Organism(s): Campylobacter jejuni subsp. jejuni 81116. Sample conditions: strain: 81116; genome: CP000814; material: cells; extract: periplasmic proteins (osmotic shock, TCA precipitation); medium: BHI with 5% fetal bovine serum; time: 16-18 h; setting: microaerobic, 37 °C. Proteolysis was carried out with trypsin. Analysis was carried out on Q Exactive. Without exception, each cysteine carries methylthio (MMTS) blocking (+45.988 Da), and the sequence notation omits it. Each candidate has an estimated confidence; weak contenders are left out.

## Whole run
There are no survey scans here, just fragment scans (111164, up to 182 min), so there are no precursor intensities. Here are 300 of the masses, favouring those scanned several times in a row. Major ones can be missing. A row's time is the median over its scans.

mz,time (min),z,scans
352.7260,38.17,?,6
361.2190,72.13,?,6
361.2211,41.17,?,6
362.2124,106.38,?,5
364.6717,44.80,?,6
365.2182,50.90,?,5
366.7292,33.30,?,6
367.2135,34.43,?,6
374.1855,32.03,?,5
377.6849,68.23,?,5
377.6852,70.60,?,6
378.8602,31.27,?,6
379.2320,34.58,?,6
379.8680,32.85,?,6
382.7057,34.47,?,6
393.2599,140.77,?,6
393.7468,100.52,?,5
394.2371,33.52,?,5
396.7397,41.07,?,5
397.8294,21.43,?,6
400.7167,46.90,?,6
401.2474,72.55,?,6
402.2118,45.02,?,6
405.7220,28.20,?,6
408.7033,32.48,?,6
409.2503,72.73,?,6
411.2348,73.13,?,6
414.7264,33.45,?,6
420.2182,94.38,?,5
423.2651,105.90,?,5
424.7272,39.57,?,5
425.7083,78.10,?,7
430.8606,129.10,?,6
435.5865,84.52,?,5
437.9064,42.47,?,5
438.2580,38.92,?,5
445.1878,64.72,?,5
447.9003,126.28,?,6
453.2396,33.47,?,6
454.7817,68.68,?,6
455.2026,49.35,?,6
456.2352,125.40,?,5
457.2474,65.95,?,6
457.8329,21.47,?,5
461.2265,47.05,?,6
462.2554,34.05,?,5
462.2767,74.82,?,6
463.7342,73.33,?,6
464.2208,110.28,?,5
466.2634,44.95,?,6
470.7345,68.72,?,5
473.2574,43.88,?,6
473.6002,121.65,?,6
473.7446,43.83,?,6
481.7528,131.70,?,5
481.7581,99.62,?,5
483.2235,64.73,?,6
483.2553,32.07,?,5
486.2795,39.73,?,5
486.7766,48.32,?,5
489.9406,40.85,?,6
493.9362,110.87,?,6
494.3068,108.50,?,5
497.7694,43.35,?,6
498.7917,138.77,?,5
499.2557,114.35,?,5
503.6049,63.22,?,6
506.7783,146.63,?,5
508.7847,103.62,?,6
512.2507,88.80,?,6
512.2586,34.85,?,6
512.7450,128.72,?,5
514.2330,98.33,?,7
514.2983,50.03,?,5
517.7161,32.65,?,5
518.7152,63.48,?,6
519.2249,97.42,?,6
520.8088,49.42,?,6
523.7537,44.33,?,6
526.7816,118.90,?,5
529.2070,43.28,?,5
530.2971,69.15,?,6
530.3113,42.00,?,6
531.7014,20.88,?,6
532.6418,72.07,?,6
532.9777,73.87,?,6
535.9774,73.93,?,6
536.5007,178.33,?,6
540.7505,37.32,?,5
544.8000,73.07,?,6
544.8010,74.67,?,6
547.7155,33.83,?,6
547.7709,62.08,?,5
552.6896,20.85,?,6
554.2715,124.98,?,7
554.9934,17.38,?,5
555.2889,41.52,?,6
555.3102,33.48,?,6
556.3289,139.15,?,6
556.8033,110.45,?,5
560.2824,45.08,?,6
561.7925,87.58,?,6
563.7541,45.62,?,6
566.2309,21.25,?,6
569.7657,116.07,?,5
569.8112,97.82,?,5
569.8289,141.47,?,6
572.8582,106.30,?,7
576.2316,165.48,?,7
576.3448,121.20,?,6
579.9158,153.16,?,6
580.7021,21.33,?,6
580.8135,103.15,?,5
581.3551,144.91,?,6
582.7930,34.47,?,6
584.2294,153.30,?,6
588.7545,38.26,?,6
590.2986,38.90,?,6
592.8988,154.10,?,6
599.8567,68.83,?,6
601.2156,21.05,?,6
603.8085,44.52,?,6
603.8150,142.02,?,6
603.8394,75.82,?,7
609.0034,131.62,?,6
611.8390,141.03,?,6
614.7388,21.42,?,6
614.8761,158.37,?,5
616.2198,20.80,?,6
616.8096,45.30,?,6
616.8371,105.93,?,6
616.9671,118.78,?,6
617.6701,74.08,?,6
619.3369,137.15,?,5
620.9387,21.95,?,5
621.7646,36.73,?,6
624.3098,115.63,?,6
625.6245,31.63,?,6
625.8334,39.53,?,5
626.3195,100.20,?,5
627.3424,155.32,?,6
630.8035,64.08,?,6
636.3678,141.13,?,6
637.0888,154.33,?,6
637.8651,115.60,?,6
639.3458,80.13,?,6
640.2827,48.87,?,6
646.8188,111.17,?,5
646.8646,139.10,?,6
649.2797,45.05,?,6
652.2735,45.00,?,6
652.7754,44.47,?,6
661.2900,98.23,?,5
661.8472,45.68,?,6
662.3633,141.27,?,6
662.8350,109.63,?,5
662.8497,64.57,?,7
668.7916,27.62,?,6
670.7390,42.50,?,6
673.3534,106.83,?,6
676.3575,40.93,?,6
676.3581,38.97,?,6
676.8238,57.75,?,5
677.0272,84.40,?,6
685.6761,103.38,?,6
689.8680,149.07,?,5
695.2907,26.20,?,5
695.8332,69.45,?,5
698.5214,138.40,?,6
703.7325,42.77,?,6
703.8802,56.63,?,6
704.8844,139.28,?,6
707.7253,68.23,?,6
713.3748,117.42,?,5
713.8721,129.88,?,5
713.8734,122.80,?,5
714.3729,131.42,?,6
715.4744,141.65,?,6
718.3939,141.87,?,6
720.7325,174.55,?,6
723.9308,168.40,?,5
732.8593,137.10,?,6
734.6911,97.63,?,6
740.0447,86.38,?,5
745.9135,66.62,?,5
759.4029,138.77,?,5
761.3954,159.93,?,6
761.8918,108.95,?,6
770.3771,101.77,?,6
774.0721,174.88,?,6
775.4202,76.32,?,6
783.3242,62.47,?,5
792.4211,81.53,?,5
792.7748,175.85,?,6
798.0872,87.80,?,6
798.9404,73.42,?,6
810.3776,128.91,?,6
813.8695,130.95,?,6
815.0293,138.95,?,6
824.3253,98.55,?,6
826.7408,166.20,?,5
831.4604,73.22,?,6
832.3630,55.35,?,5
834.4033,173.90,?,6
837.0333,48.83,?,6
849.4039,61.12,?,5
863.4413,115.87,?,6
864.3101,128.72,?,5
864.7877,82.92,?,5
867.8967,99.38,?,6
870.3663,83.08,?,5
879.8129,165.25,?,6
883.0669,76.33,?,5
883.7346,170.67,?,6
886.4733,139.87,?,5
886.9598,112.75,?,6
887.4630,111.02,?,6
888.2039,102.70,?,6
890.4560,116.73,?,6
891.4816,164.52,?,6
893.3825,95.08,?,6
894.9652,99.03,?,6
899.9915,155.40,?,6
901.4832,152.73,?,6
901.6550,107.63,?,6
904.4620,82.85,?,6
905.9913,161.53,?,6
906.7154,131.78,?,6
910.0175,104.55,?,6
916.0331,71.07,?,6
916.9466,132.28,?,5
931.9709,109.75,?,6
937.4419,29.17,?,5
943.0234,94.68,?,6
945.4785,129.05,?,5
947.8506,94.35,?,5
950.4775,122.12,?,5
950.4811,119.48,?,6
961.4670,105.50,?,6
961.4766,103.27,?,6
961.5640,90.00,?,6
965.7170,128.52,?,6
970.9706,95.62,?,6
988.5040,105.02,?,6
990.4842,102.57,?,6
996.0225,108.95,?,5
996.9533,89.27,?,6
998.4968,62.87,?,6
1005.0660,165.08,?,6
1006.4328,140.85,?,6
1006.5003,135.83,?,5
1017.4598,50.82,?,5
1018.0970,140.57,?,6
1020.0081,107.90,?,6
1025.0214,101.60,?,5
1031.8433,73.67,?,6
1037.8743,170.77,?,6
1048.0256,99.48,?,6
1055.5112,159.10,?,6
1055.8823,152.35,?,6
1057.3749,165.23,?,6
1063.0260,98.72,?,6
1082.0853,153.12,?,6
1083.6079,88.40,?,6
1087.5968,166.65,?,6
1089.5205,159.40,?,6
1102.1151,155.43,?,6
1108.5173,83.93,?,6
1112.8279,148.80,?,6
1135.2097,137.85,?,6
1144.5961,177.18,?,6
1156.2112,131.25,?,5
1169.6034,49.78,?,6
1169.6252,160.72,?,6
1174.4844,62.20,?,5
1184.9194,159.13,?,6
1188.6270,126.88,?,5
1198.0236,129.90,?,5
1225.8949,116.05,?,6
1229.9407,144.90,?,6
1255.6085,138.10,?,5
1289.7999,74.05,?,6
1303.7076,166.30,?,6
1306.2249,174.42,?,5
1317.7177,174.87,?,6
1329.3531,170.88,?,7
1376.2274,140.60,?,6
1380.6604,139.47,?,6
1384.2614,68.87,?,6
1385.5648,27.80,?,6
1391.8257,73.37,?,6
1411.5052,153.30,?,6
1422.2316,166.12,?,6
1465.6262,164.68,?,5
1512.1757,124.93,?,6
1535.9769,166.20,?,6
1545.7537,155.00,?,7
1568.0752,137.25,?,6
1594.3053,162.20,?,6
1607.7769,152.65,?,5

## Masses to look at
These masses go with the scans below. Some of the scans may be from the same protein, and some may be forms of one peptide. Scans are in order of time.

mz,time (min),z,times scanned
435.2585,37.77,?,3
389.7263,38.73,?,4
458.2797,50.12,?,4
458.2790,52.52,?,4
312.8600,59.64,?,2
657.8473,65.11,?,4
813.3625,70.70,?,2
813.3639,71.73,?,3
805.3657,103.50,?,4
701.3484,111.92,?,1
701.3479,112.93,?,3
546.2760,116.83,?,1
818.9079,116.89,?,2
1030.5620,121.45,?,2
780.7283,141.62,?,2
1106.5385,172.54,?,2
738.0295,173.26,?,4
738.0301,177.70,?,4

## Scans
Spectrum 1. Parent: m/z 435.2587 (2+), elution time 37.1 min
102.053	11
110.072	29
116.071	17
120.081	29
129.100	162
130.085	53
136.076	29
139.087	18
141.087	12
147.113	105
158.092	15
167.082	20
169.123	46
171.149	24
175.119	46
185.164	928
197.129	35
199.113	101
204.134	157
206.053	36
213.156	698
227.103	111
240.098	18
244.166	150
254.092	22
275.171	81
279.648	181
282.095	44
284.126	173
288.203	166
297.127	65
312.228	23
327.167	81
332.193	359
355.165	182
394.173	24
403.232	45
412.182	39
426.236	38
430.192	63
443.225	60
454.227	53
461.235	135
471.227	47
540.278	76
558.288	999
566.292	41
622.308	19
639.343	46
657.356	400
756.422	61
Assignments:
y1 +K 147.11
y2 +G 204.13
y3 +A 275.17
y4 +G 332.19
y5 +E 461.24
y6 +P 558.29
y6^2 279.65
y7 +V 657.36
y8 +V 756.42
b3 +IVV 312.23
y1-NH3 130.09
y5-H2O 443.23
y6-H2O 540.28
y7-H2O 639.34
a2 185.16
int. VP 197.13
int. PE 227.10
int. PEG 284.13
int. PEGAG 412.18
Call: IVVPEGAGK, probability 99%

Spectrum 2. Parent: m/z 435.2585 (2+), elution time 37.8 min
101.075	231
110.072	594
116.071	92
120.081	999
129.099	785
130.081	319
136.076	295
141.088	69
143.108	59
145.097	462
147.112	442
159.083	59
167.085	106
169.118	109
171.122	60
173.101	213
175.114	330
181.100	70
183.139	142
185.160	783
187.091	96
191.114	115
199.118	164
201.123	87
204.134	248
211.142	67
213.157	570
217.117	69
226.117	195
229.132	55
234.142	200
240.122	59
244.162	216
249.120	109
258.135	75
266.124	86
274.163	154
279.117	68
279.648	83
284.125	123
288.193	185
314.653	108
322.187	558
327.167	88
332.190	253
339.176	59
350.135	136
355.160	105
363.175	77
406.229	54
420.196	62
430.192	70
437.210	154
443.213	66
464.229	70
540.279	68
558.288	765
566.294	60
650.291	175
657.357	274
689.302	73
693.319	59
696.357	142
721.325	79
The same precursor as scan 1. The peaks in common include that scan's y1, y2, y4, y6, y6^2 and y7.
Assignments:
y1 +K 147.11
y2 +G 204.13
y4 +GA 332.19
y6 +PE 558.29
y6^2 279.65
y7 +V 657.36
b2 +IV 213.16
y6-H2O 540.28
int. PEG 284.13
int. PEGA 355.16
Call: IVVPEGAGK, probability 98%

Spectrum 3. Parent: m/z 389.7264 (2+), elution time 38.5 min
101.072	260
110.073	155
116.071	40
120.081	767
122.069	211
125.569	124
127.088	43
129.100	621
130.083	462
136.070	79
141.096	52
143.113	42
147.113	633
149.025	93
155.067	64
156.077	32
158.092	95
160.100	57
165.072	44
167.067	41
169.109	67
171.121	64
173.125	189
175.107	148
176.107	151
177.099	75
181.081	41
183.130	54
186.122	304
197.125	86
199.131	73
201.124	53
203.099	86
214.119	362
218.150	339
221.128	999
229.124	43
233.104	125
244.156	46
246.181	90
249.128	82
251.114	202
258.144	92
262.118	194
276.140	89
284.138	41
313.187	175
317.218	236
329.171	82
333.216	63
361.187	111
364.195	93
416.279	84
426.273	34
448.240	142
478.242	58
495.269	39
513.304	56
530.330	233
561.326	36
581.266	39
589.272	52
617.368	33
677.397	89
Assignments:
y1 +K 147.11
y2 +A 218.15
y3 +V 317.22
y5 +NV 530.33
y6 +F 677.40
y2-NH3 201.12
y5-NH3 513.30
a2 221.13
int. NVV 313.19
int. FNV 361.19
imm(F) 120.08
Call: TFNVVAK, probability 99%

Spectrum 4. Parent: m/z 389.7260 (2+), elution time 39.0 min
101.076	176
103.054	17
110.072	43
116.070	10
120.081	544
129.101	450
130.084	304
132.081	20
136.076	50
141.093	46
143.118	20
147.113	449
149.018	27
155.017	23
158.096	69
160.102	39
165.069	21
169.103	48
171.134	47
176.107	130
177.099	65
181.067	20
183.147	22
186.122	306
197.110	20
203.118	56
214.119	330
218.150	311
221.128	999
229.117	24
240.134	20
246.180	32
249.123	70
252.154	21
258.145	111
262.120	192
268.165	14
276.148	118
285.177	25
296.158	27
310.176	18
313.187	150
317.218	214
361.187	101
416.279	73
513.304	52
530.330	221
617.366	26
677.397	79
The same precursor as scan 3. Shared peaks include that scan's y1, y2, y3, y5 and y6.
Assignments:
y1 +K 147.11
y2 +A 218.15
y3 +V 317.22
y5 +NV 530.33
y6 +F 677.40
b2 +TF 249.12
y1-H2O 129.10
y1-NH3 130.08
y5-NH3 513.30
a2 221.13
int. NV-CO 186.12
int. NV 214.12
int. FN 262.12
int. NVV 313.19
int. FNV 361.19
imm(F) 120.08
Call: TFNVVAK, probability 99%

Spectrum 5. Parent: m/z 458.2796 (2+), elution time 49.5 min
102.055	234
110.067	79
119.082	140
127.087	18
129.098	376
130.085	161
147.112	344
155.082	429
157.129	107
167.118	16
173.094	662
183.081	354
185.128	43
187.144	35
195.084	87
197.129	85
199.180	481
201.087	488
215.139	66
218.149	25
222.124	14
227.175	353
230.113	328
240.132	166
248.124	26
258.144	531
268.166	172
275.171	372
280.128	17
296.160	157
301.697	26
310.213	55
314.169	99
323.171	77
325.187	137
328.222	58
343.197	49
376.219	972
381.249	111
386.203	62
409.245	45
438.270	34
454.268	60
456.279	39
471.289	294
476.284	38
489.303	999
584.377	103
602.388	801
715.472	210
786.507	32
Assignments:
y1 +K 147.11
y2 +Q 275.17
y3 +T 376.22
y4 +L 489.30
y5 +I 602.39
y5^2 301.70
y6 +I 715.47
y7 +A 786.51
b2 +EA 201.09
b3 +I 314.17
y1-NH3 130.09
y2-NH3 258.14
y4-H2O 471.29
y5-H2O 584.38
b3-H2O 296.16
b4-H2O 409.25
a1 102.06
a2 173.09
int. AI 185.13
int. LT-CO 187.14
int. LT-H2O 197.13
int. II-CO 199.18
int. LT 215.14
int. II 227.18
int. TQ 230.11
int. ILT-H2O 310.21
int. LTQ-H2O 325.19
int. ILT 328.22
int. LTQ 343.20
int. ILTQ 456.28
Call: EAIILTQK, probability 99%

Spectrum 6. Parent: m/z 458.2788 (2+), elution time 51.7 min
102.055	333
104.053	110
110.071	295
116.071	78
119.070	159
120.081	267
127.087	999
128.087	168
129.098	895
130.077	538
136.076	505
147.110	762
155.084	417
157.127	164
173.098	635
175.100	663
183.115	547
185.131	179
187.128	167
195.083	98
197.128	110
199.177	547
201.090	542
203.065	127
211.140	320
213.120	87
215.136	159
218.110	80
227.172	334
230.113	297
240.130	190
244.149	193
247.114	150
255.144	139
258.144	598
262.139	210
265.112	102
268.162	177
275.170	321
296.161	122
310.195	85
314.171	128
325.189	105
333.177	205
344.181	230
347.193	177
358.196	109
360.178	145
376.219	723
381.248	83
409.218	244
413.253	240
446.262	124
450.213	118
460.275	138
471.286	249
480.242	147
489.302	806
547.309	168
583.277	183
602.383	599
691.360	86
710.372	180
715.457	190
Same precursor as scan 5, but 2 min later. Shared peaks include that scan's b2, b3, y2, y3, y4, y5 and y6.
Assignments:
y2 +QK 275.17
y3 +T 376.22
y4 +L 489.30
y5 +I 602.38
y6 +I 715.46
b2 +EA 201.09
b3 +I 314.17
y2-NH3 258.14
y4-H2O 471.29
b3-H2O 296.16
a1 102.06
Call: EAIILTQK, probability 99%

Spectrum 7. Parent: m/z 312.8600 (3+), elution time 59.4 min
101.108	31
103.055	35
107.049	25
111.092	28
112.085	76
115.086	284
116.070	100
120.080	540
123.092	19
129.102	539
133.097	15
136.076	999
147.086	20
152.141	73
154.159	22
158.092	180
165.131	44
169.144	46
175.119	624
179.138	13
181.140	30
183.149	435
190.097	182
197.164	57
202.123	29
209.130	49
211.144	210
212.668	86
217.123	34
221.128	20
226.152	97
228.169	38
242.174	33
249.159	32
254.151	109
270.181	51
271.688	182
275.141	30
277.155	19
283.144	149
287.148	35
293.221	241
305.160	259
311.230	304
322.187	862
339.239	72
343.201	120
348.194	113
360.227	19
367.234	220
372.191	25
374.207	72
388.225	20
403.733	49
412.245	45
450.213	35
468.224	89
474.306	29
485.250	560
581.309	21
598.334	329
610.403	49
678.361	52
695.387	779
Assignments:
y1 +R 175.12
y2 +F 322.19
y3 +Y 485.25
y4 +L 598.33
y5 +P 695.39
y5^2 348.19
y6^2 +K 412.25
b3 +IKP 339.24
y1-NH3 158.09
y2-NH3 305.16
y3-NH3 468.22
y4-NH3 581.31
y5-NH3 678.36
y6-NH3^2 403.73
int. PL-CO 183.15
int. PL 211.14
int. LY-CO 249.16
int. LY 277.16
int. PLY 374.21
imm(K) 101.11
imm(R-NH3) 112.09
imm(F) 120.08
imm(Y) 136.08
Call: IKPLYFR, probability 99%

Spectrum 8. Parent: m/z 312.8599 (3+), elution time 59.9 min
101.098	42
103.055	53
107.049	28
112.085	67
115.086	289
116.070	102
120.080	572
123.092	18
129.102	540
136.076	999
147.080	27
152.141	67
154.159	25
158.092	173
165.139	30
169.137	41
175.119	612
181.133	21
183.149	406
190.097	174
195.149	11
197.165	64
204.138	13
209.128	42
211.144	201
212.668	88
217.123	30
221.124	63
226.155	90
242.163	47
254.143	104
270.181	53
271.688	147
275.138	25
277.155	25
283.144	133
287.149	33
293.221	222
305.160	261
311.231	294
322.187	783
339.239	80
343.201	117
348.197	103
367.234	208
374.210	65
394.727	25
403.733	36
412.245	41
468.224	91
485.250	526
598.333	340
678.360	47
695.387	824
Same precursor as scan 7. The peaks in common include that scan's b3, y1, y2, y3, y4, y5, y5^2 and y6^2.
Assignments:
y1 +R 175.12
y2 +F 322.19
y3 +Y 485.25
y4 +L 598.33
y5 +P 695.39
y5^2 348.20
y6^2 +K 412.25
b3 +IKP 339.24
y1-NH3 158.09
y2-NH3 305.16
y3-NH3 468.22
y5-NH3 678.36
y6-NH3^2 403.73
int. PL-CO 183.15
int. PL 211.14
int. KP 226.16
int. LY 277.16
int. PLY 374.21
imm(F) 120.08
imm(Y) 136.08
Call: IKPLYFR, probability 99%

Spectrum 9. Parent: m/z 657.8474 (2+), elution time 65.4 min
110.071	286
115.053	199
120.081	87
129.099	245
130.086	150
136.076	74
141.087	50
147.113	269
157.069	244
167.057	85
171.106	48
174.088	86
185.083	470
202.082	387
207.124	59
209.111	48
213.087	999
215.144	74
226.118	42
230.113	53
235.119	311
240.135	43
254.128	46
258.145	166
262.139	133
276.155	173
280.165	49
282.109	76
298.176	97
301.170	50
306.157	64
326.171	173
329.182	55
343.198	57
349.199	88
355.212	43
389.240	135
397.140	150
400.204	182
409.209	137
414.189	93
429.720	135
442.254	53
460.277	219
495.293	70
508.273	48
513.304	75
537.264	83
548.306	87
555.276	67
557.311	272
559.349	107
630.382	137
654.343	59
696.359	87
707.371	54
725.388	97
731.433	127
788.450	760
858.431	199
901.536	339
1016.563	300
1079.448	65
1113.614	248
Assignments:
y1 +K 147.11
y2 +E 276.16
y3 +I 389.24
y4 +A 460.28
y5 +V 559.35
y6 +A 630.38
y7 +T 731.43
y8 +G 788.45
y9 +I 901.54
y10 +D 1016.56
y11 +P 1113.61
y11^2 557.31
b2 +SN 202.08
y1-NH3 130.09
y2-H2O 258.15
y11-H2O^2 548.31
b3-NH3 282.11
a2 174.09
int. PD 213.09
int. GTA 230.11
int. PDI 326.17
int. GTAV 329.18
int. IGTA 343.20
int. PDIGTA 555.28
Call: SNPDIGTAVAIEK, probability 99%

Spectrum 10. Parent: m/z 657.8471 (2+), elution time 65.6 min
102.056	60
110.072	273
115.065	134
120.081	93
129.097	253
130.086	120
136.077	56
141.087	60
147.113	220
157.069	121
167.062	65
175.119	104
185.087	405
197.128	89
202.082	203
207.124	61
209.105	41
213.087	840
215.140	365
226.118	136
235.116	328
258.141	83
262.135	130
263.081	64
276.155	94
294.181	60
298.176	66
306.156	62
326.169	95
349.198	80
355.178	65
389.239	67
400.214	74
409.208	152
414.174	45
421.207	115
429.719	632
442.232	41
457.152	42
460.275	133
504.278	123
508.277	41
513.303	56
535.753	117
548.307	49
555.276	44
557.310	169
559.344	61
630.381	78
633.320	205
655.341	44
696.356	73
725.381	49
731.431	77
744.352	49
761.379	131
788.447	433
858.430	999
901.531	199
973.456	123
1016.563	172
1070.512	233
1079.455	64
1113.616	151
The same precursor as scan 9 and at about the same time. The peaks in common include that scan's y5, y6, y7, y8, y9, y10, y11 and y11^2.
Assignments:
y1 +K 147.11
y2 +E 276.16
y3 +I 389.24
y4 +A 460.28
y5 +V 559.34
y6 +A 630.38
y7 +T 731.43
y8 +G 788.45
y9 +I 901.53
y10 +D 1016.56
y11 +P 1113.62
y11^2 557.31
b2 +SN 202.08
y1-NH3 130.09
y2-H2O 258.14
y11-H2O^2 548.31
int. PDI 326.17
int. PDIGTA 555.28
imm(E) 102.06
Call: SNPDIGTAVAIEK, probability 99%

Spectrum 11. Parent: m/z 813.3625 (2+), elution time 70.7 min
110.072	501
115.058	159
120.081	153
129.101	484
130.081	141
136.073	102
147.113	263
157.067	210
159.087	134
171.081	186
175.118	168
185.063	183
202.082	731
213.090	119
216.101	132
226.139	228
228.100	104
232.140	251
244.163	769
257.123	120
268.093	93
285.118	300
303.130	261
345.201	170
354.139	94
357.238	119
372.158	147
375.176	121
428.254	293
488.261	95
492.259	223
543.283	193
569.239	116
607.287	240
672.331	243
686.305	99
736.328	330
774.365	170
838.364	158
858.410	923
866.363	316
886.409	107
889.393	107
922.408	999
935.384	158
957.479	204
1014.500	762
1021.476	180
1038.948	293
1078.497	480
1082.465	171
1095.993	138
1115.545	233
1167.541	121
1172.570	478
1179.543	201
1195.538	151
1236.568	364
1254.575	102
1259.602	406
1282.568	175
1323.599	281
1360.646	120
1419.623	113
Assignments:
y1 +R 175.12
y2 +G 232.14
y4 +M(+15.99)I 492.26
y5 +D 607.29
y6 +E 736.33
y7 +W 922.41
y8 +V 1021.48
y9 +G 1078.50
y10 +T 1179.54
y11 +G 1236.57
y12 +S 1323.60
b2 +SN 202.08
b3 +T 303.13
y6-CH4SO 672.33
y7-CH4SO 858.41
y8-CH4SO 957.48
y9-CH4SO 1014.50
y10-CH4SO 1115.55
y11-CH4SO 1172.57
y12-CH4SO 1259.60
y13-CH4SO 1360.65
b3-H2O 285.12
b8-H2O 686.31
Call: SNTSGTGVWEDM(+15.99)IGR, probability 99%

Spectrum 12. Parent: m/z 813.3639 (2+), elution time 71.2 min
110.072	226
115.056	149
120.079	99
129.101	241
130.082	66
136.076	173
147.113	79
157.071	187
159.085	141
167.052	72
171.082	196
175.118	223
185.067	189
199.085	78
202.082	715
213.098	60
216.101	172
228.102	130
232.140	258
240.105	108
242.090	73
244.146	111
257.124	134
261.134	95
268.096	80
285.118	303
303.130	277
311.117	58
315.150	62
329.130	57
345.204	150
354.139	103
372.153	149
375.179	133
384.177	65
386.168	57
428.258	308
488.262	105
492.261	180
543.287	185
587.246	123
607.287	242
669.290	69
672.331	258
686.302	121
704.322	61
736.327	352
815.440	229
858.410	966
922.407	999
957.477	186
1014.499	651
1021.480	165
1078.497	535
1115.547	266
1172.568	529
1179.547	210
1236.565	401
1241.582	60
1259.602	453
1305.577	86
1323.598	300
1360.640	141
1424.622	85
The same precursor as scan 11. Shared peaks include that scan's y5, y6, y7, y8, y9, y10, y11 and y12.
Assignments:
y1 +R 175.12
y2 +G 232.14
y4 +M(+15.99)I 492.26
y5 +D 607.29
y6 +E 736.33
y7 +W 922.41
y8 +V 1021.48
y9 +G 1078.50
y10 +T 1179.55
y11 +G 1236.57
y12 +S 1323.60
b2 +SN 202.08
b3 +T 303.13
b8 704.32
y4-CH4SO 428.26
y5-CH4SO 543.29
y6-CH4SO 672.33
y7-CH4SO 858.41
y8-CH4SO 957.48
y9-CH4SO 1014.50
y10-CH4SO 1115.55
y11-CH4SO 1172.57
y12-CH4SO 1259.60
y12-H2O 1305.58
y13-CH4SO 1360.64
b3-H2O 285.12
b4-H2O 372.15
b7-H2O 587.25
b8-H2O 686.30
Call: SNTSGTGVWEDM(+15.99)IGR, probability 99%

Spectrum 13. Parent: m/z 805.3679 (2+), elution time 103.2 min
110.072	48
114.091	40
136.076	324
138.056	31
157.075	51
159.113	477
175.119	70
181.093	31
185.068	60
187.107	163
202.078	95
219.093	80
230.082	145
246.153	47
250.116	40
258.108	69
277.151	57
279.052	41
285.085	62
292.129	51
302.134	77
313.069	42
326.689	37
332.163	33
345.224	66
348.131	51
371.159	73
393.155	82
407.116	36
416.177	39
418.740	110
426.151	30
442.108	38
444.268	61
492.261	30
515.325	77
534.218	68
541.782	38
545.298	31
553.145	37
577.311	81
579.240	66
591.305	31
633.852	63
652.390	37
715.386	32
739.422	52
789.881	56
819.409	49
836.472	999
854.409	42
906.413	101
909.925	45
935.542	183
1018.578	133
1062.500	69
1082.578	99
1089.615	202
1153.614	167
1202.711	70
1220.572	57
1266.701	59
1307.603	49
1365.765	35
Relative to scan 11, the neutral mass is about 15.99 Da lighter. Shared peaks include that scan's y1. Shifted by that mass: scan 11's y7 to 906.41, y9 to 1062.50, y11 to 1220.57, y12 to 1307.60.
Assignments:
y1 +R 175.12
y3 +IG 345.22
y7 906.41
y9 +GV 1062.50
y11 +GT 1220.57
y12 +S 1307.60
Call: SNTSGTGVWEDMIGR, probability 90%

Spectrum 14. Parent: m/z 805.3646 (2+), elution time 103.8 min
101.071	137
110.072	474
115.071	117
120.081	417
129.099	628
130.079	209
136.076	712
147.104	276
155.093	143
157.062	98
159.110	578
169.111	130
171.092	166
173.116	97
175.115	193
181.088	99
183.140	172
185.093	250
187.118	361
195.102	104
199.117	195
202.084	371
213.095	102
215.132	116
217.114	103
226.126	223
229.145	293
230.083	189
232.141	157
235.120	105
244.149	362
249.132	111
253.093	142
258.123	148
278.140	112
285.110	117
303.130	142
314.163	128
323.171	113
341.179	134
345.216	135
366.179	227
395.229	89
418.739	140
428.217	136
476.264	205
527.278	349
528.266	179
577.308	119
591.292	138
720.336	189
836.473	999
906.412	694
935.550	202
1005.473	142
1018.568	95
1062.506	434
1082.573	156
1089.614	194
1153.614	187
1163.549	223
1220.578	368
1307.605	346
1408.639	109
The same precursor as scan 13. Shared peaks include that scan's y1, y7, y9, y11 and y12.
Assignments:
y1 +R 175.12
y2 +G 232.14
y4 +MI 476.26
y5 +D 591.29
y6 +E 720.34
y7 +W 906.41
y8 +V 1005.47
y9 +G 1062.51
y10 +T 1163.55
y11 +G 1220.58
y12 +S 1307.61
y13 +T 1408.64
b2 +SN 202.08
b3 +T 303.13
Call: SNTSGTGVWEDMIGR, probability 99%

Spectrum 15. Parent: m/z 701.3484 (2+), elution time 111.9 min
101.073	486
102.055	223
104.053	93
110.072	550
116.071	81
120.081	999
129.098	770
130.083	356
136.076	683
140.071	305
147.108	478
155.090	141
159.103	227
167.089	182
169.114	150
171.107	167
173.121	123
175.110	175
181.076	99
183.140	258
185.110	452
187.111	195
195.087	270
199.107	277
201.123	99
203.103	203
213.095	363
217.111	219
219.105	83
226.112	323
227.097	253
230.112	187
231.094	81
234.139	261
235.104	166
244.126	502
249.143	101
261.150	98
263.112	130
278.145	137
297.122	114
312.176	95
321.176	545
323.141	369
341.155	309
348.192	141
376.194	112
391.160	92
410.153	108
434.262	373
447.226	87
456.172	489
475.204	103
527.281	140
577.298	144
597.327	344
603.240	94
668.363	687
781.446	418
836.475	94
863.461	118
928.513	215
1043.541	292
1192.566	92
Assignments:
y3 +SSK 321.18
y4 +L 434.26
y5 +Y 597.33
y6 +A 668.36
y7 +I 781.45
y8 +F 928.51
y9 +D 1043.54
y10-H2O^2 577.30
b4-H2O 456.17
b5-H2O 603.24
a1 102.06
a2 203.10
int. IAY 348.19
int. QDF 391.16
int. DFIA 447.23
imm(Q) 101.07
imm(F) 120.08
imm(Y) 136.08
Call: ETQDFIAYLSSK, probability 99%

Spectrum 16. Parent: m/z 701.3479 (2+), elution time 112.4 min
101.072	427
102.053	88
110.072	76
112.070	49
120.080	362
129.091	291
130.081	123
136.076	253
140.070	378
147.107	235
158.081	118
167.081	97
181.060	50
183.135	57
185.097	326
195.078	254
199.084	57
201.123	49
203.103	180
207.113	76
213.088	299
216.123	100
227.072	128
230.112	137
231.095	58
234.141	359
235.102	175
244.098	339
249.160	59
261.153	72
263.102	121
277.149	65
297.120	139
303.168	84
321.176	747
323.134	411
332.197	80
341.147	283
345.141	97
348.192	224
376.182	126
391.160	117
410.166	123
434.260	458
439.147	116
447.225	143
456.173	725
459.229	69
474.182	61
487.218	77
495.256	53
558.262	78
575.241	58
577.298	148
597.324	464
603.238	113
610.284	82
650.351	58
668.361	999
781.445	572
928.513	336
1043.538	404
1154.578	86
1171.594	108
The same precursor as scan 15. Shared peaks include scan 15's y3, y4, y5, y6, y7, y8 and y9.
Assignments:
y2 +SK 234.14
y3 +S 321.18
y4 +L 434.26
y5 +Y 597.32
y6 +A 668.36
y7 +I 781.45
y8 +F 928.51
y9 +D 1043.54
y10 +Q 1171.59
b2 +ET 231.10
b4 +QD 474.18
y3-H2O 303.17
y6-H2O 650.35
y10-NH3 1154.58
y10-H2O^2 577.30
b2-H2O 213.09
b3-H2O 341.15
b4-H2O 456.17
b5-H2O 603.24
a2 203.10
int. LS 201.12
int. TQ 230.11
int. DF 263.10
int. FIA 332.20
int. TQD 345.14
int. IAY 348.19
int. QDF 391.16
int. DFIA 447.23
int. FIAY 495.26
imm(Q) 101.07
imm(F) 120.08
imm(Y) 136.08
Call: ETQDFIAYLSSK, probability 99%

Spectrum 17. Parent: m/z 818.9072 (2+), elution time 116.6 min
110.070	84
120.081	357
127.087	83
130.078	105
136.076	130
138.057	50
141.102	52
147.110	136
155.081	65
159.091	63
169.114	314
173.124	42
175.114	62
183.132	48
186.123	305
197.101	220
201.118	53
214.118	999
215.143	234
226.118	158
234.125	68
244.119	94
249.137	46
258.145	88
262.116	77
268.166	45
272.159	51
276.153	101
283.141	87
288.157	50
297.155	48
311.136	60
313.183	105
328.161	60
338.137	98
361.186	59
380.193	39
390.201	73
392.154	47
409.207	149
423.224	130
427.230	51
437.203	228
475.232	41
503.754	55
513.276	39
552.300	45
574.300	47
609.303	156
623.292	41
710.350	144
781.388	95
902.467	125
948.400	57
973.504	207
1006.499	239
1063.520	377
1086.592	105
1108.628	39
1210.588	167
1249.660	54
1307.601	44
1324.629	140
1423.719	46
Assignments:
y2 +EK 276.15
y3 +F 423.22
y4 +W 609.30
y5 +T 710.35
y6 +A 781.39
y8 +PQ 1006.50
y8^2 503.75
y9 +G 1063.52
y10 +F 1210.59
y11 +N 1324.63
b2 +VN 214.12
b3 +V 313.18
b4 +N 427.23
b5 +F 574.30
y2-H2O 258.15
y11-NH3 1307.60
a2 186.12
int. GP-CO 127.09
int. GP 155.08
int. PQ 226.12
int. NF-CO 234.13
int. NF 262.12
int. GPQ 283.14
int. PQA 297.16
int. NVN 328.16
int. VNF 361.19
int. NVNF 475.23
imm(F) 120.08
imm(W) 159.09
Call: VNVNFGPQATWFEK, probability 99%

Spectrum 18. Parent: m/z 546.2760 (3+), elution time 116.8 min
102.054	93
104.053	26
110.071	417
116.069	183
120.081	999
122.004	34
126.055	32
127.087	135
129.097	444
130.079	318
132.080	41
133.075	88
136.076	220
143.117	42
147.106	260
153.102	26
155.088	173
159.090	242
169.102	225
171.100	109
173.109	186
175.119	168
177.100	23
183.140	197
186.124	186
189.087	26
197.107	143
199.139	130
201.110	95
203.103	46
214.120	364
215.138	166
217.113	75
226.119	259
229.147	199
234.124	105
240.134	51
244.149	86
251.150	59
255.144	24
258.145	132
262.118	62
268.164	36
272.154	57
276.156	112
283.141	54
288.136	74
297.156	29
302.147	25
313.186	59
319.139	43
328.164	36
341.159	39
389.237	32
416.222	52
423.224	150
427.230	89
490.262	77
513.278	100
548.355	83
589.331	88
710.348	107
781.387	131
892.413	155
Same neutral mass as scan 17, at another charge and at about the same time. The peaks in common include scan 17's b2, b3, b4, y2, y3, y5 and y6.
Assignments:
y2 +EK 276.16
y3 +F 423.22
y5 +TW 710.35
y6 +A 781.39
b2 +VN 214.12
b3 +V 313.19
b4 +N 427.23
y2-H2O 258.15
y7-NH3 892.41
a2 186.12
int. GPQ 283.14
int. PQA 297.16
int. NFG 319.14
int. NVN 328.16
imm(E) 102.05
imm(F) 120.08
imm(W) 159.09
Call: VNVNFGPQATWFEK, probability 99%

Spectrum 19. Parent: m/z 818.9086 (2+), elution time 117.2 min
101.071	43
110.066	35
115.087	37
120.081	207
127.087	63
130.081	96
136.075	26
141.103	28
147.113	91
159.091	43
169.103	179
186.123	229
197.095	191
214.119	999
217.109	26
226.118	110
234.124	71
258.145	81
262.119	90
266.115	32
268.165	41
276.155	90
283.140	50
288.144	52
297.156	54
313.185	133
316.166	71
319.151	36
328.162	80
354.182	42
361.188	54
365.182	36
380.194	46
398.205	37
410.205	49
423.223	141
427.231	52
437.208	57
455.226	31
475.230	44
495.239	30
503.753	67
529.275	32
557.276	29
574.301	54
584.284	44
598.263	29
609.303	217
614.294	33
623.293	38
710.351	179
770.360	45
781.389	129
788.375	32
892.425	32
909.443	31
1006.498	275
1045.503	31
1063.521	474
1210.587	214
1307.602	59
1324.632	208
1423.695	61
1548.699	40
The same precursor as scan 17. The peaks in common include scan 17's y4, y5, y6, y8, y8^2, y9, y10 and y11.
Assignments:
y1 +K 147.11
y2 +E 276.16
y3 +F 423.22
y4 +W 609.30
y5 +T 710.35
y6 +A 781.39
y7 +Q 909.44
y7^2 455.23
y8 +P 1006.50
y8^2 503.75
y9 +G 1063.52
y10 +F 1210.59
y11 +N 1324.63
y12 +V 1423.70
b2 +VN 214.12
b3 +V 313.19
b4 +N 427.23
b5 +F 574.30
y2-H2O 258.15
y7-NH3 892.43
y8-NH3^2 495.24
y9-H2O 1045.50
y11-NH3 1307.60
b4-NH3 410.21
b5-NH3 557.28
b6-NH3 614.29
a2 186.12
int. PQ 226.12
int. NF-CO 234.12
int. NF 262.12
int. GPQ 283.14
int. PQA 297.16
int. NVN 328.16
int. VNF 361.19
int. PQAT 398.21
int. NVNF 475.23
int. PQATW 584.28
imm(Q) 101.07
imm(F) 120.08
imm(W) 159.09
Call: VNVNFGPQATWFEK, probability 99%

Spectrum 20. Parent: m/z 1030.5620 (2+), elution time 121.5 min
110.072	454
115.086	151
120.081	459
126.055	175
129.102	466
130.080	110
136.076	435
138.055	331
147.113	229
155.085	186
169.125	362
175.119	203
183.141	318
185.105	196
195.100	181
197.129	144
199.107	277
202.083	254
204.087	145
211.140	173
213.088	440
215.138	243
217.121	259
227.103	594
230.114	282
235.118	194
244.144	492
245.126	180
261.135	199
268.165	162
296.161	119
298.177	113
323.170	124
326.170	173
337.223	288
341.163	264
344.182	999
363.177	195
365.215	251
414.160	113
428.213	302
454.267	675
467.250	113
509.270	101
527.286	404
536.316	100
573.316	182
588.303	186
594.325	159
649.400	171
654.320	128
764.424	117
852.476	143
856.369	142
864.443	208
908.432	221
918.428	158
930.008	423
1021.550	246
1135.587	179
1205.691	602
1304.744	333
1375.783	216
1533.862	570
Against scan 9, the neutral mass is about 745.43 Da heavier. The peaks in common include scan 9's b2. Moved by the same mass, divided by the ion's charge: that scan's y4 to 1205.69 (y10 here), y6 to 1375.78 (y12 here), y8 to 1533.86 (y14 here), y11^2 to 930.01 (y17^2 here).
Assignments:
y1 +R 175.12
y4 +VVY 536.32
y5 +L 649.40
y6 +D 764.42
y8 +EK 1021.55
y10 +AI 1205.69
y11 +V 1304.74
y12 +A 1375.78
y14 +GT 1533.86
y17^2 +PDI 930.01
b2 +SN 202.08
b4 +PD 414.16
b10-H2O 908.43
int. GTA 230.11
int. PDI 326.17
imm(Y) 136.08
Call: SNPDIGTAVAIEKDLVVYR, probability 90%

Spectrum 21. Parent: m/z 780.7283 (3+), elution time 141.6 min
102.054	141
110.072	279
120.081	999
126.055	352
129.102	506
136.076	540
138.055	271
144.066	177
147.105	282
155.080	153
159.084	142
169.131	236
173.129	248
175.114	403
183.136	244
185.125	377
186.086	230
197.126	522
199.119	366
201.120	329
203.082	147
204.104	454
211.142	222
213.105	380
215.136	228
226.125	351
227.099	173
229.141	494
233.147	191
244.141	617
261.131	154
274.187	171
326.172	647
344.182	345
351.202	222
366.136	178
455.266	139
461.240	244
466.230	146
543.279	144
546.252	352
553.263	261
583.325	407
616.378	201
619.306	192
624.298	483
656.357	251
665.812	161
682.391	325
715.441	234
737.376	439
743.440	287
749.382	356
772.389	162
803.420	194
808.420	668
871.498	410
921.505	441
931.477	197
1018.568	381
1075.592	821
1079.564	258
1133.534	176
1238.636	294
Assignments:
y3 +FGK 351.20
y4 +D 466.23
y5 +S 553.26
y6 +A 624.30
y7 +I 737.38
y8 +A 808.42
y9 +L 921.51
y11 +SA 1079.56
b5 543.28
b6 +L 656.36
b7 +F 803.42
b9 +GA 931.48
b11 +SD 1133.53
y1-H2O 129.10
b2-NH3 227.10
b13-H2O^2 665.81
imm(F) 120.08
Call: KDADILFGASDQSALAIASDFGK, probability 99%

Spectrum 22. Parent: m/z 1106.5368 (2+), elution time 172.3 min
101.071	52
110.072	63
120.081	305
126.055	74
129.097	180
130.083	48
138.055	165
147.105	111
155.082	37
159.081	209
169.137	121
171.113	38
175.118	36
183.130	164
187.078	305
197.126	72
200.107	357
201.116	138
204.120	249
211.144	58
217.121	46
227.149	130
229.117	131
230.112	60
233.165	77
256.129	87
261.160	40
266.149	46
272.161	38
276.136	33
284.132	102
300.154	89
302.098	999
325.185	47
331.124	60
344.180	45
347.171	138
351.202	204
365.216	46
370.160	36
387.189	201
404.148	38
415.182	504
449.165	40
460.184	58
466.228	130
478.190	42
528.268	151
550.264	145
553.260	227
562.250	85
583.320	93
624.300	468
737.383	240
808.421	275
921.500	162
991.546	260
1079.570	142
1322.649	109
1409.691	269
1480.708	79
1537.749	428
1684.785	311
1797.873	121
Against scan 21, the neutral mass is about 128.10 Da lighter. The peaks in common include scan 21's y3, y4, y5, y6, y7, y8, y9 and y11. Shifted by that mass: that scan's b5 to 415.18 (b4 here).
Assignments:
y3 +FGK 351.20
y4 +D 466.23
y5 +S 553.26
y6 +A 624.30
y7 +I 737.38
y8 +A 808.42
y9 +L 921.50
y11 +SA 1079.57
y13 +DQ 1322.65
y14 +S 1409.69
y15 +A 1480.71
y16 +G 1537.75
b3 +DAD 302.10
b4 +I 415.18
b5 +L 528.27
a4 387.19
int. DI 229.12
int. LF-CO 233.17
int. LF 261.16
int. SAL 272.16
int. FGA 276.14
int. ADI 300.15
int. SDQ 331.12
imm(Q) 101.07
imm(F) 120.08
Call: DADILFGASDQSALAIASDFGK, probability 99%

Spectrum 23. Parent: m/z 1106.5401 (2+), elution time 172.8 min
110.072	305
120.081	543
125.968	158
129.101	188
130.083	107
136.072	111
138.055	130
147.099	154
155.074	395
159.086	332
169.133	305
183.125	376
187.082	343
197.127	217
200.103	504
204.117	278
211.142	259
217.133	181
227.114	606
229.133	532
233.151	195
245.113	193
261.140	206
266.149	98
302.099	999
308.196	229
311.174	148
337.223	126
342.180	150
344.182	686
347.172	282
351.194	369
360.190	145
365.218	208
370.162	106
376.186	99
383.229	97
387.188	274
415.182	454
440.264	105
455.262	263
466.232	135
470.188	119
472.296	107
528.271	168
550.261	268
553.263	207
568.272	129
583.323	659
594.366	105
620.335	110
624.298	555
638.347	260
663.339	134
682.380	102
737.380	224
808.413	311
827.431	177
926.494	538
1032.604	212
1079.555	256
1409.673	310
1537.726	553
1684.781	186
Same precursor as scan 22. Recurring here: scan 22's y4, y5, y6, y7, y8, y11, y14 and y16.
Assignments:
y4 466.23
y5 +S 553.26
y6 +A 624.30
y7 +I 737.38
y8 +A 808.41
y11 +SAL 1079.56
y14 +SDQ 1409.67
y16 +GA 1537.73
b3 +DAD 302.10
b4 +I 415.18
b5 +L 528.27
y1-H2O 129.10
a4 387.19
imm(F) 120.08
Call: DADILFGASDQSALAIASDFGK, probability 99%

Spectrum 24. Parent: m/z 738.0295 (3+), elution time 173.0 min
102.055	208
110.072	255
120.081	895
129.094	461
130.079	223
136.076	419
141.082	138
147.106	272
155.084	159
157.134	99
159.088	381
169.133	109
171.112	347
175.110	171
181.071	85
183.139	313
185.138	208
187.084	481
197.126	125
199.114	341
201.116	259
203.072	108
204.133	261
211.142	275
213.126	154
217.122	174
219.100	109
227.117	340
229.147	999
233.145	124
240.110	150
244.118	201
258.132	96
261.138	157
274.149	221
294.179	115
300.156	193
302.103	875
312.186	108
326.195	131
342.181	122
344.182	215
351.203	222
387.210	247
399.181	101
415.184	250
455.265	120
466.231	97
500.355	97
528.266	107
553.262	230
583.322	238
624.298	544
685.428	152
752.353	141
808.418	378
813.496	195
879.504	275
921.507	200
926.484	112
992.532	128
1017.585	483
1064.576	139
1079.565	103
The same neutral mass as scan 23, at another charge and at about the same time. Recurring here: that scan's b3, b4, b5, y4, y5, y6, y8 and y11.
Assignments:
y2 +GK 204.13
y3 +F 351.20
y4 +D 466.23
y5 +S 553.26
y6 +A 624.30
y8 +AI 808.42
y9 +L 921.51
y10 +A 992.53
y11 +S 1079.57
b3 +DAD 302.10
b4 +I 415.18
b5 +L 528.27
int. ADI 300.16
imm(F) 120.08
Call: DADILFGASDQSALAIASDFGK, probability 99%

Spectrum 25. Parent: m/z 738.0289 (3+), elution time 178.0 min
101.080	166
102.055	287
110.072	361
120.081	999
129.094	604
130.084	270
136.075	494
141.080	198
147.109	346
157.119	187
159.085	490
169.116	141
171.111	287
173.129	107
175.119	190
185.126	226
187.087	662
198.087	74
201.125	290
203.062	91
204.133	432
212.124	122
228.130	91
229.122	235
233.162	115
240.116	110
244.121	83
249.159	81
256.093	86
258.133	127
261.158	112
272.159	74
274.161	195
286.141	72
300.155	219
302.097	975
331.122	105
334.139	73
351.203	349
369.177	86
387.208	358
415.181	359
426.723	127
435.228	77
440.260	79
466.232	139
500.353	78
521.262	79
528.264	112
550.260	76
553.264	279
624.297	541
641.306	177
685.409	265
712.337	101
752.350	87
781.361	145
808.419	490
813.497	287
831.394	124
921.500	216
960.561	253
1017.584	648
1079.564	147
Same neutral mass as scan 23, in a different charge state, but 5 min later. The peaks in common include that scan's b3, b4, b5, y4, y5, y6, y8 and y11.
Assignments:
y2 +GK 204.13
y3 +F 351.20
y4 +D 466.23
y5 +S 553.26
y6 +A 624.30
y8 +AI 808.42
y9 +L 921.50
y11 +SA 1079.56
b3 +DAD 302.10
b4 +I 415.18
b5 +L 528.26
y1-NH3 130.08
int. SAL 272.16
int. ADI 300.16
int. SDQ 331.12
imm(F) 120.08
Call: DADILFGASDQSALAIASDFGK, probability 99%

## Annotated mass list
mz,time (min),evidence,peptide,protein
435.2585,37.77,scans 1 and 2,IVVPEGAGK,Accessory colonization factor AcfC (A0AAX0NLY9)
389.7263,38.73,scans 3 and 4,TFNVVAK,Accessory colonization factor AcfC (A0AAX0NLY9)
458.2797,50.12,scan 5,EAIILTQK,Accessory colonization factor AcfC (A0AAX0NLY9)
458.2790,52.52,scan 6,EAIILTQK,Accessory colonization factor AcfC (A0AAX0NLY9)
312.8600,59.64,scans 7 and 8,IKPLYFR,Accessory colonization factor AcfC (A0AAX0NLY9)
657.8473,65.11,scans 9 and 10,SNPDIGTAVAIEK,Accessory colonization factor AcfC (A0AAX0NLY9)
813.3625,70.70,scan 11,SNTSGTGVWEDM(+15.99)IGR,Accessory colonization factor AcfC (A0AAX0NLY9)
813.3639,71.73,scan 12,SNTSGTGVWEDM(+15.99)IGR,Accessory colonization factor AcfC (A0AAX0NLY9)
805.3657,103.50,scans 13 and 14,SNTSGTGVWEDMIGR,Accessory colonization factor AcfC (A0AAX0NLY9)
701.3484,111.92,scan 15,ETQDFIAYLSSK,Accessory colonization factor AcfC (A0AAX0NLY9)
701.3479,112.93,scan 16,ETQDFIAYLSSK,Accessory colonization factor AcfC (A0AAX0NLY9)
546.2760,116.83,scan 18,VNVNFGPQATWFEK,Accessory colonization factor AcfC (A0AAX0NLY9)
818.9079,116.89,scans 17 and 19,VNVNFGPQATWFEK,Accessory colonization factor AcfC (A0AAX0NLY9)
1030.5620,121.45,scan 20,SNPDIGTAVAIEKDLVVYR,Accessory colonization factor AcfC (A0AAX0NLY9)
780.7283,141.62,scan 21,KDADILFGASDQSALAIASDFGK,Accessory colonization factor AcfC (A0AAX0NLY9)
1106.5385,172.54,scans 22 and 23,DADILFGASDQSALAIASDFGK,Accessory colonization factor AcfC (A0AAX0NLY9)
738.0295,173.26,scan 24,DADILFGASDQSALAIASDFGK,Accessory colonization factor AcfC (A0AAX0NLY9)
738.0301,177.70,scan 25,DADILFGASDQSALAIASDFGK,Accessory colonization factor AcfC (A0AAX0NLY9)

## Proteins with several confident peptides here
- Scans 1, 2, 3, 4, 5, 6, 7, 8, 9, 10, 11, 12, 13, 14, 15, 16, 17, 18, 19, 20, 21, 22, 23, 24 and 25: 11 peptides of Accessory colonization factor AcfC (B5Y32_01680, A0AAX0NLY9). These scans cover residues 49-62, 65-87, 94-108, 127-150, 195-220 and 226-237 of its 250 residues.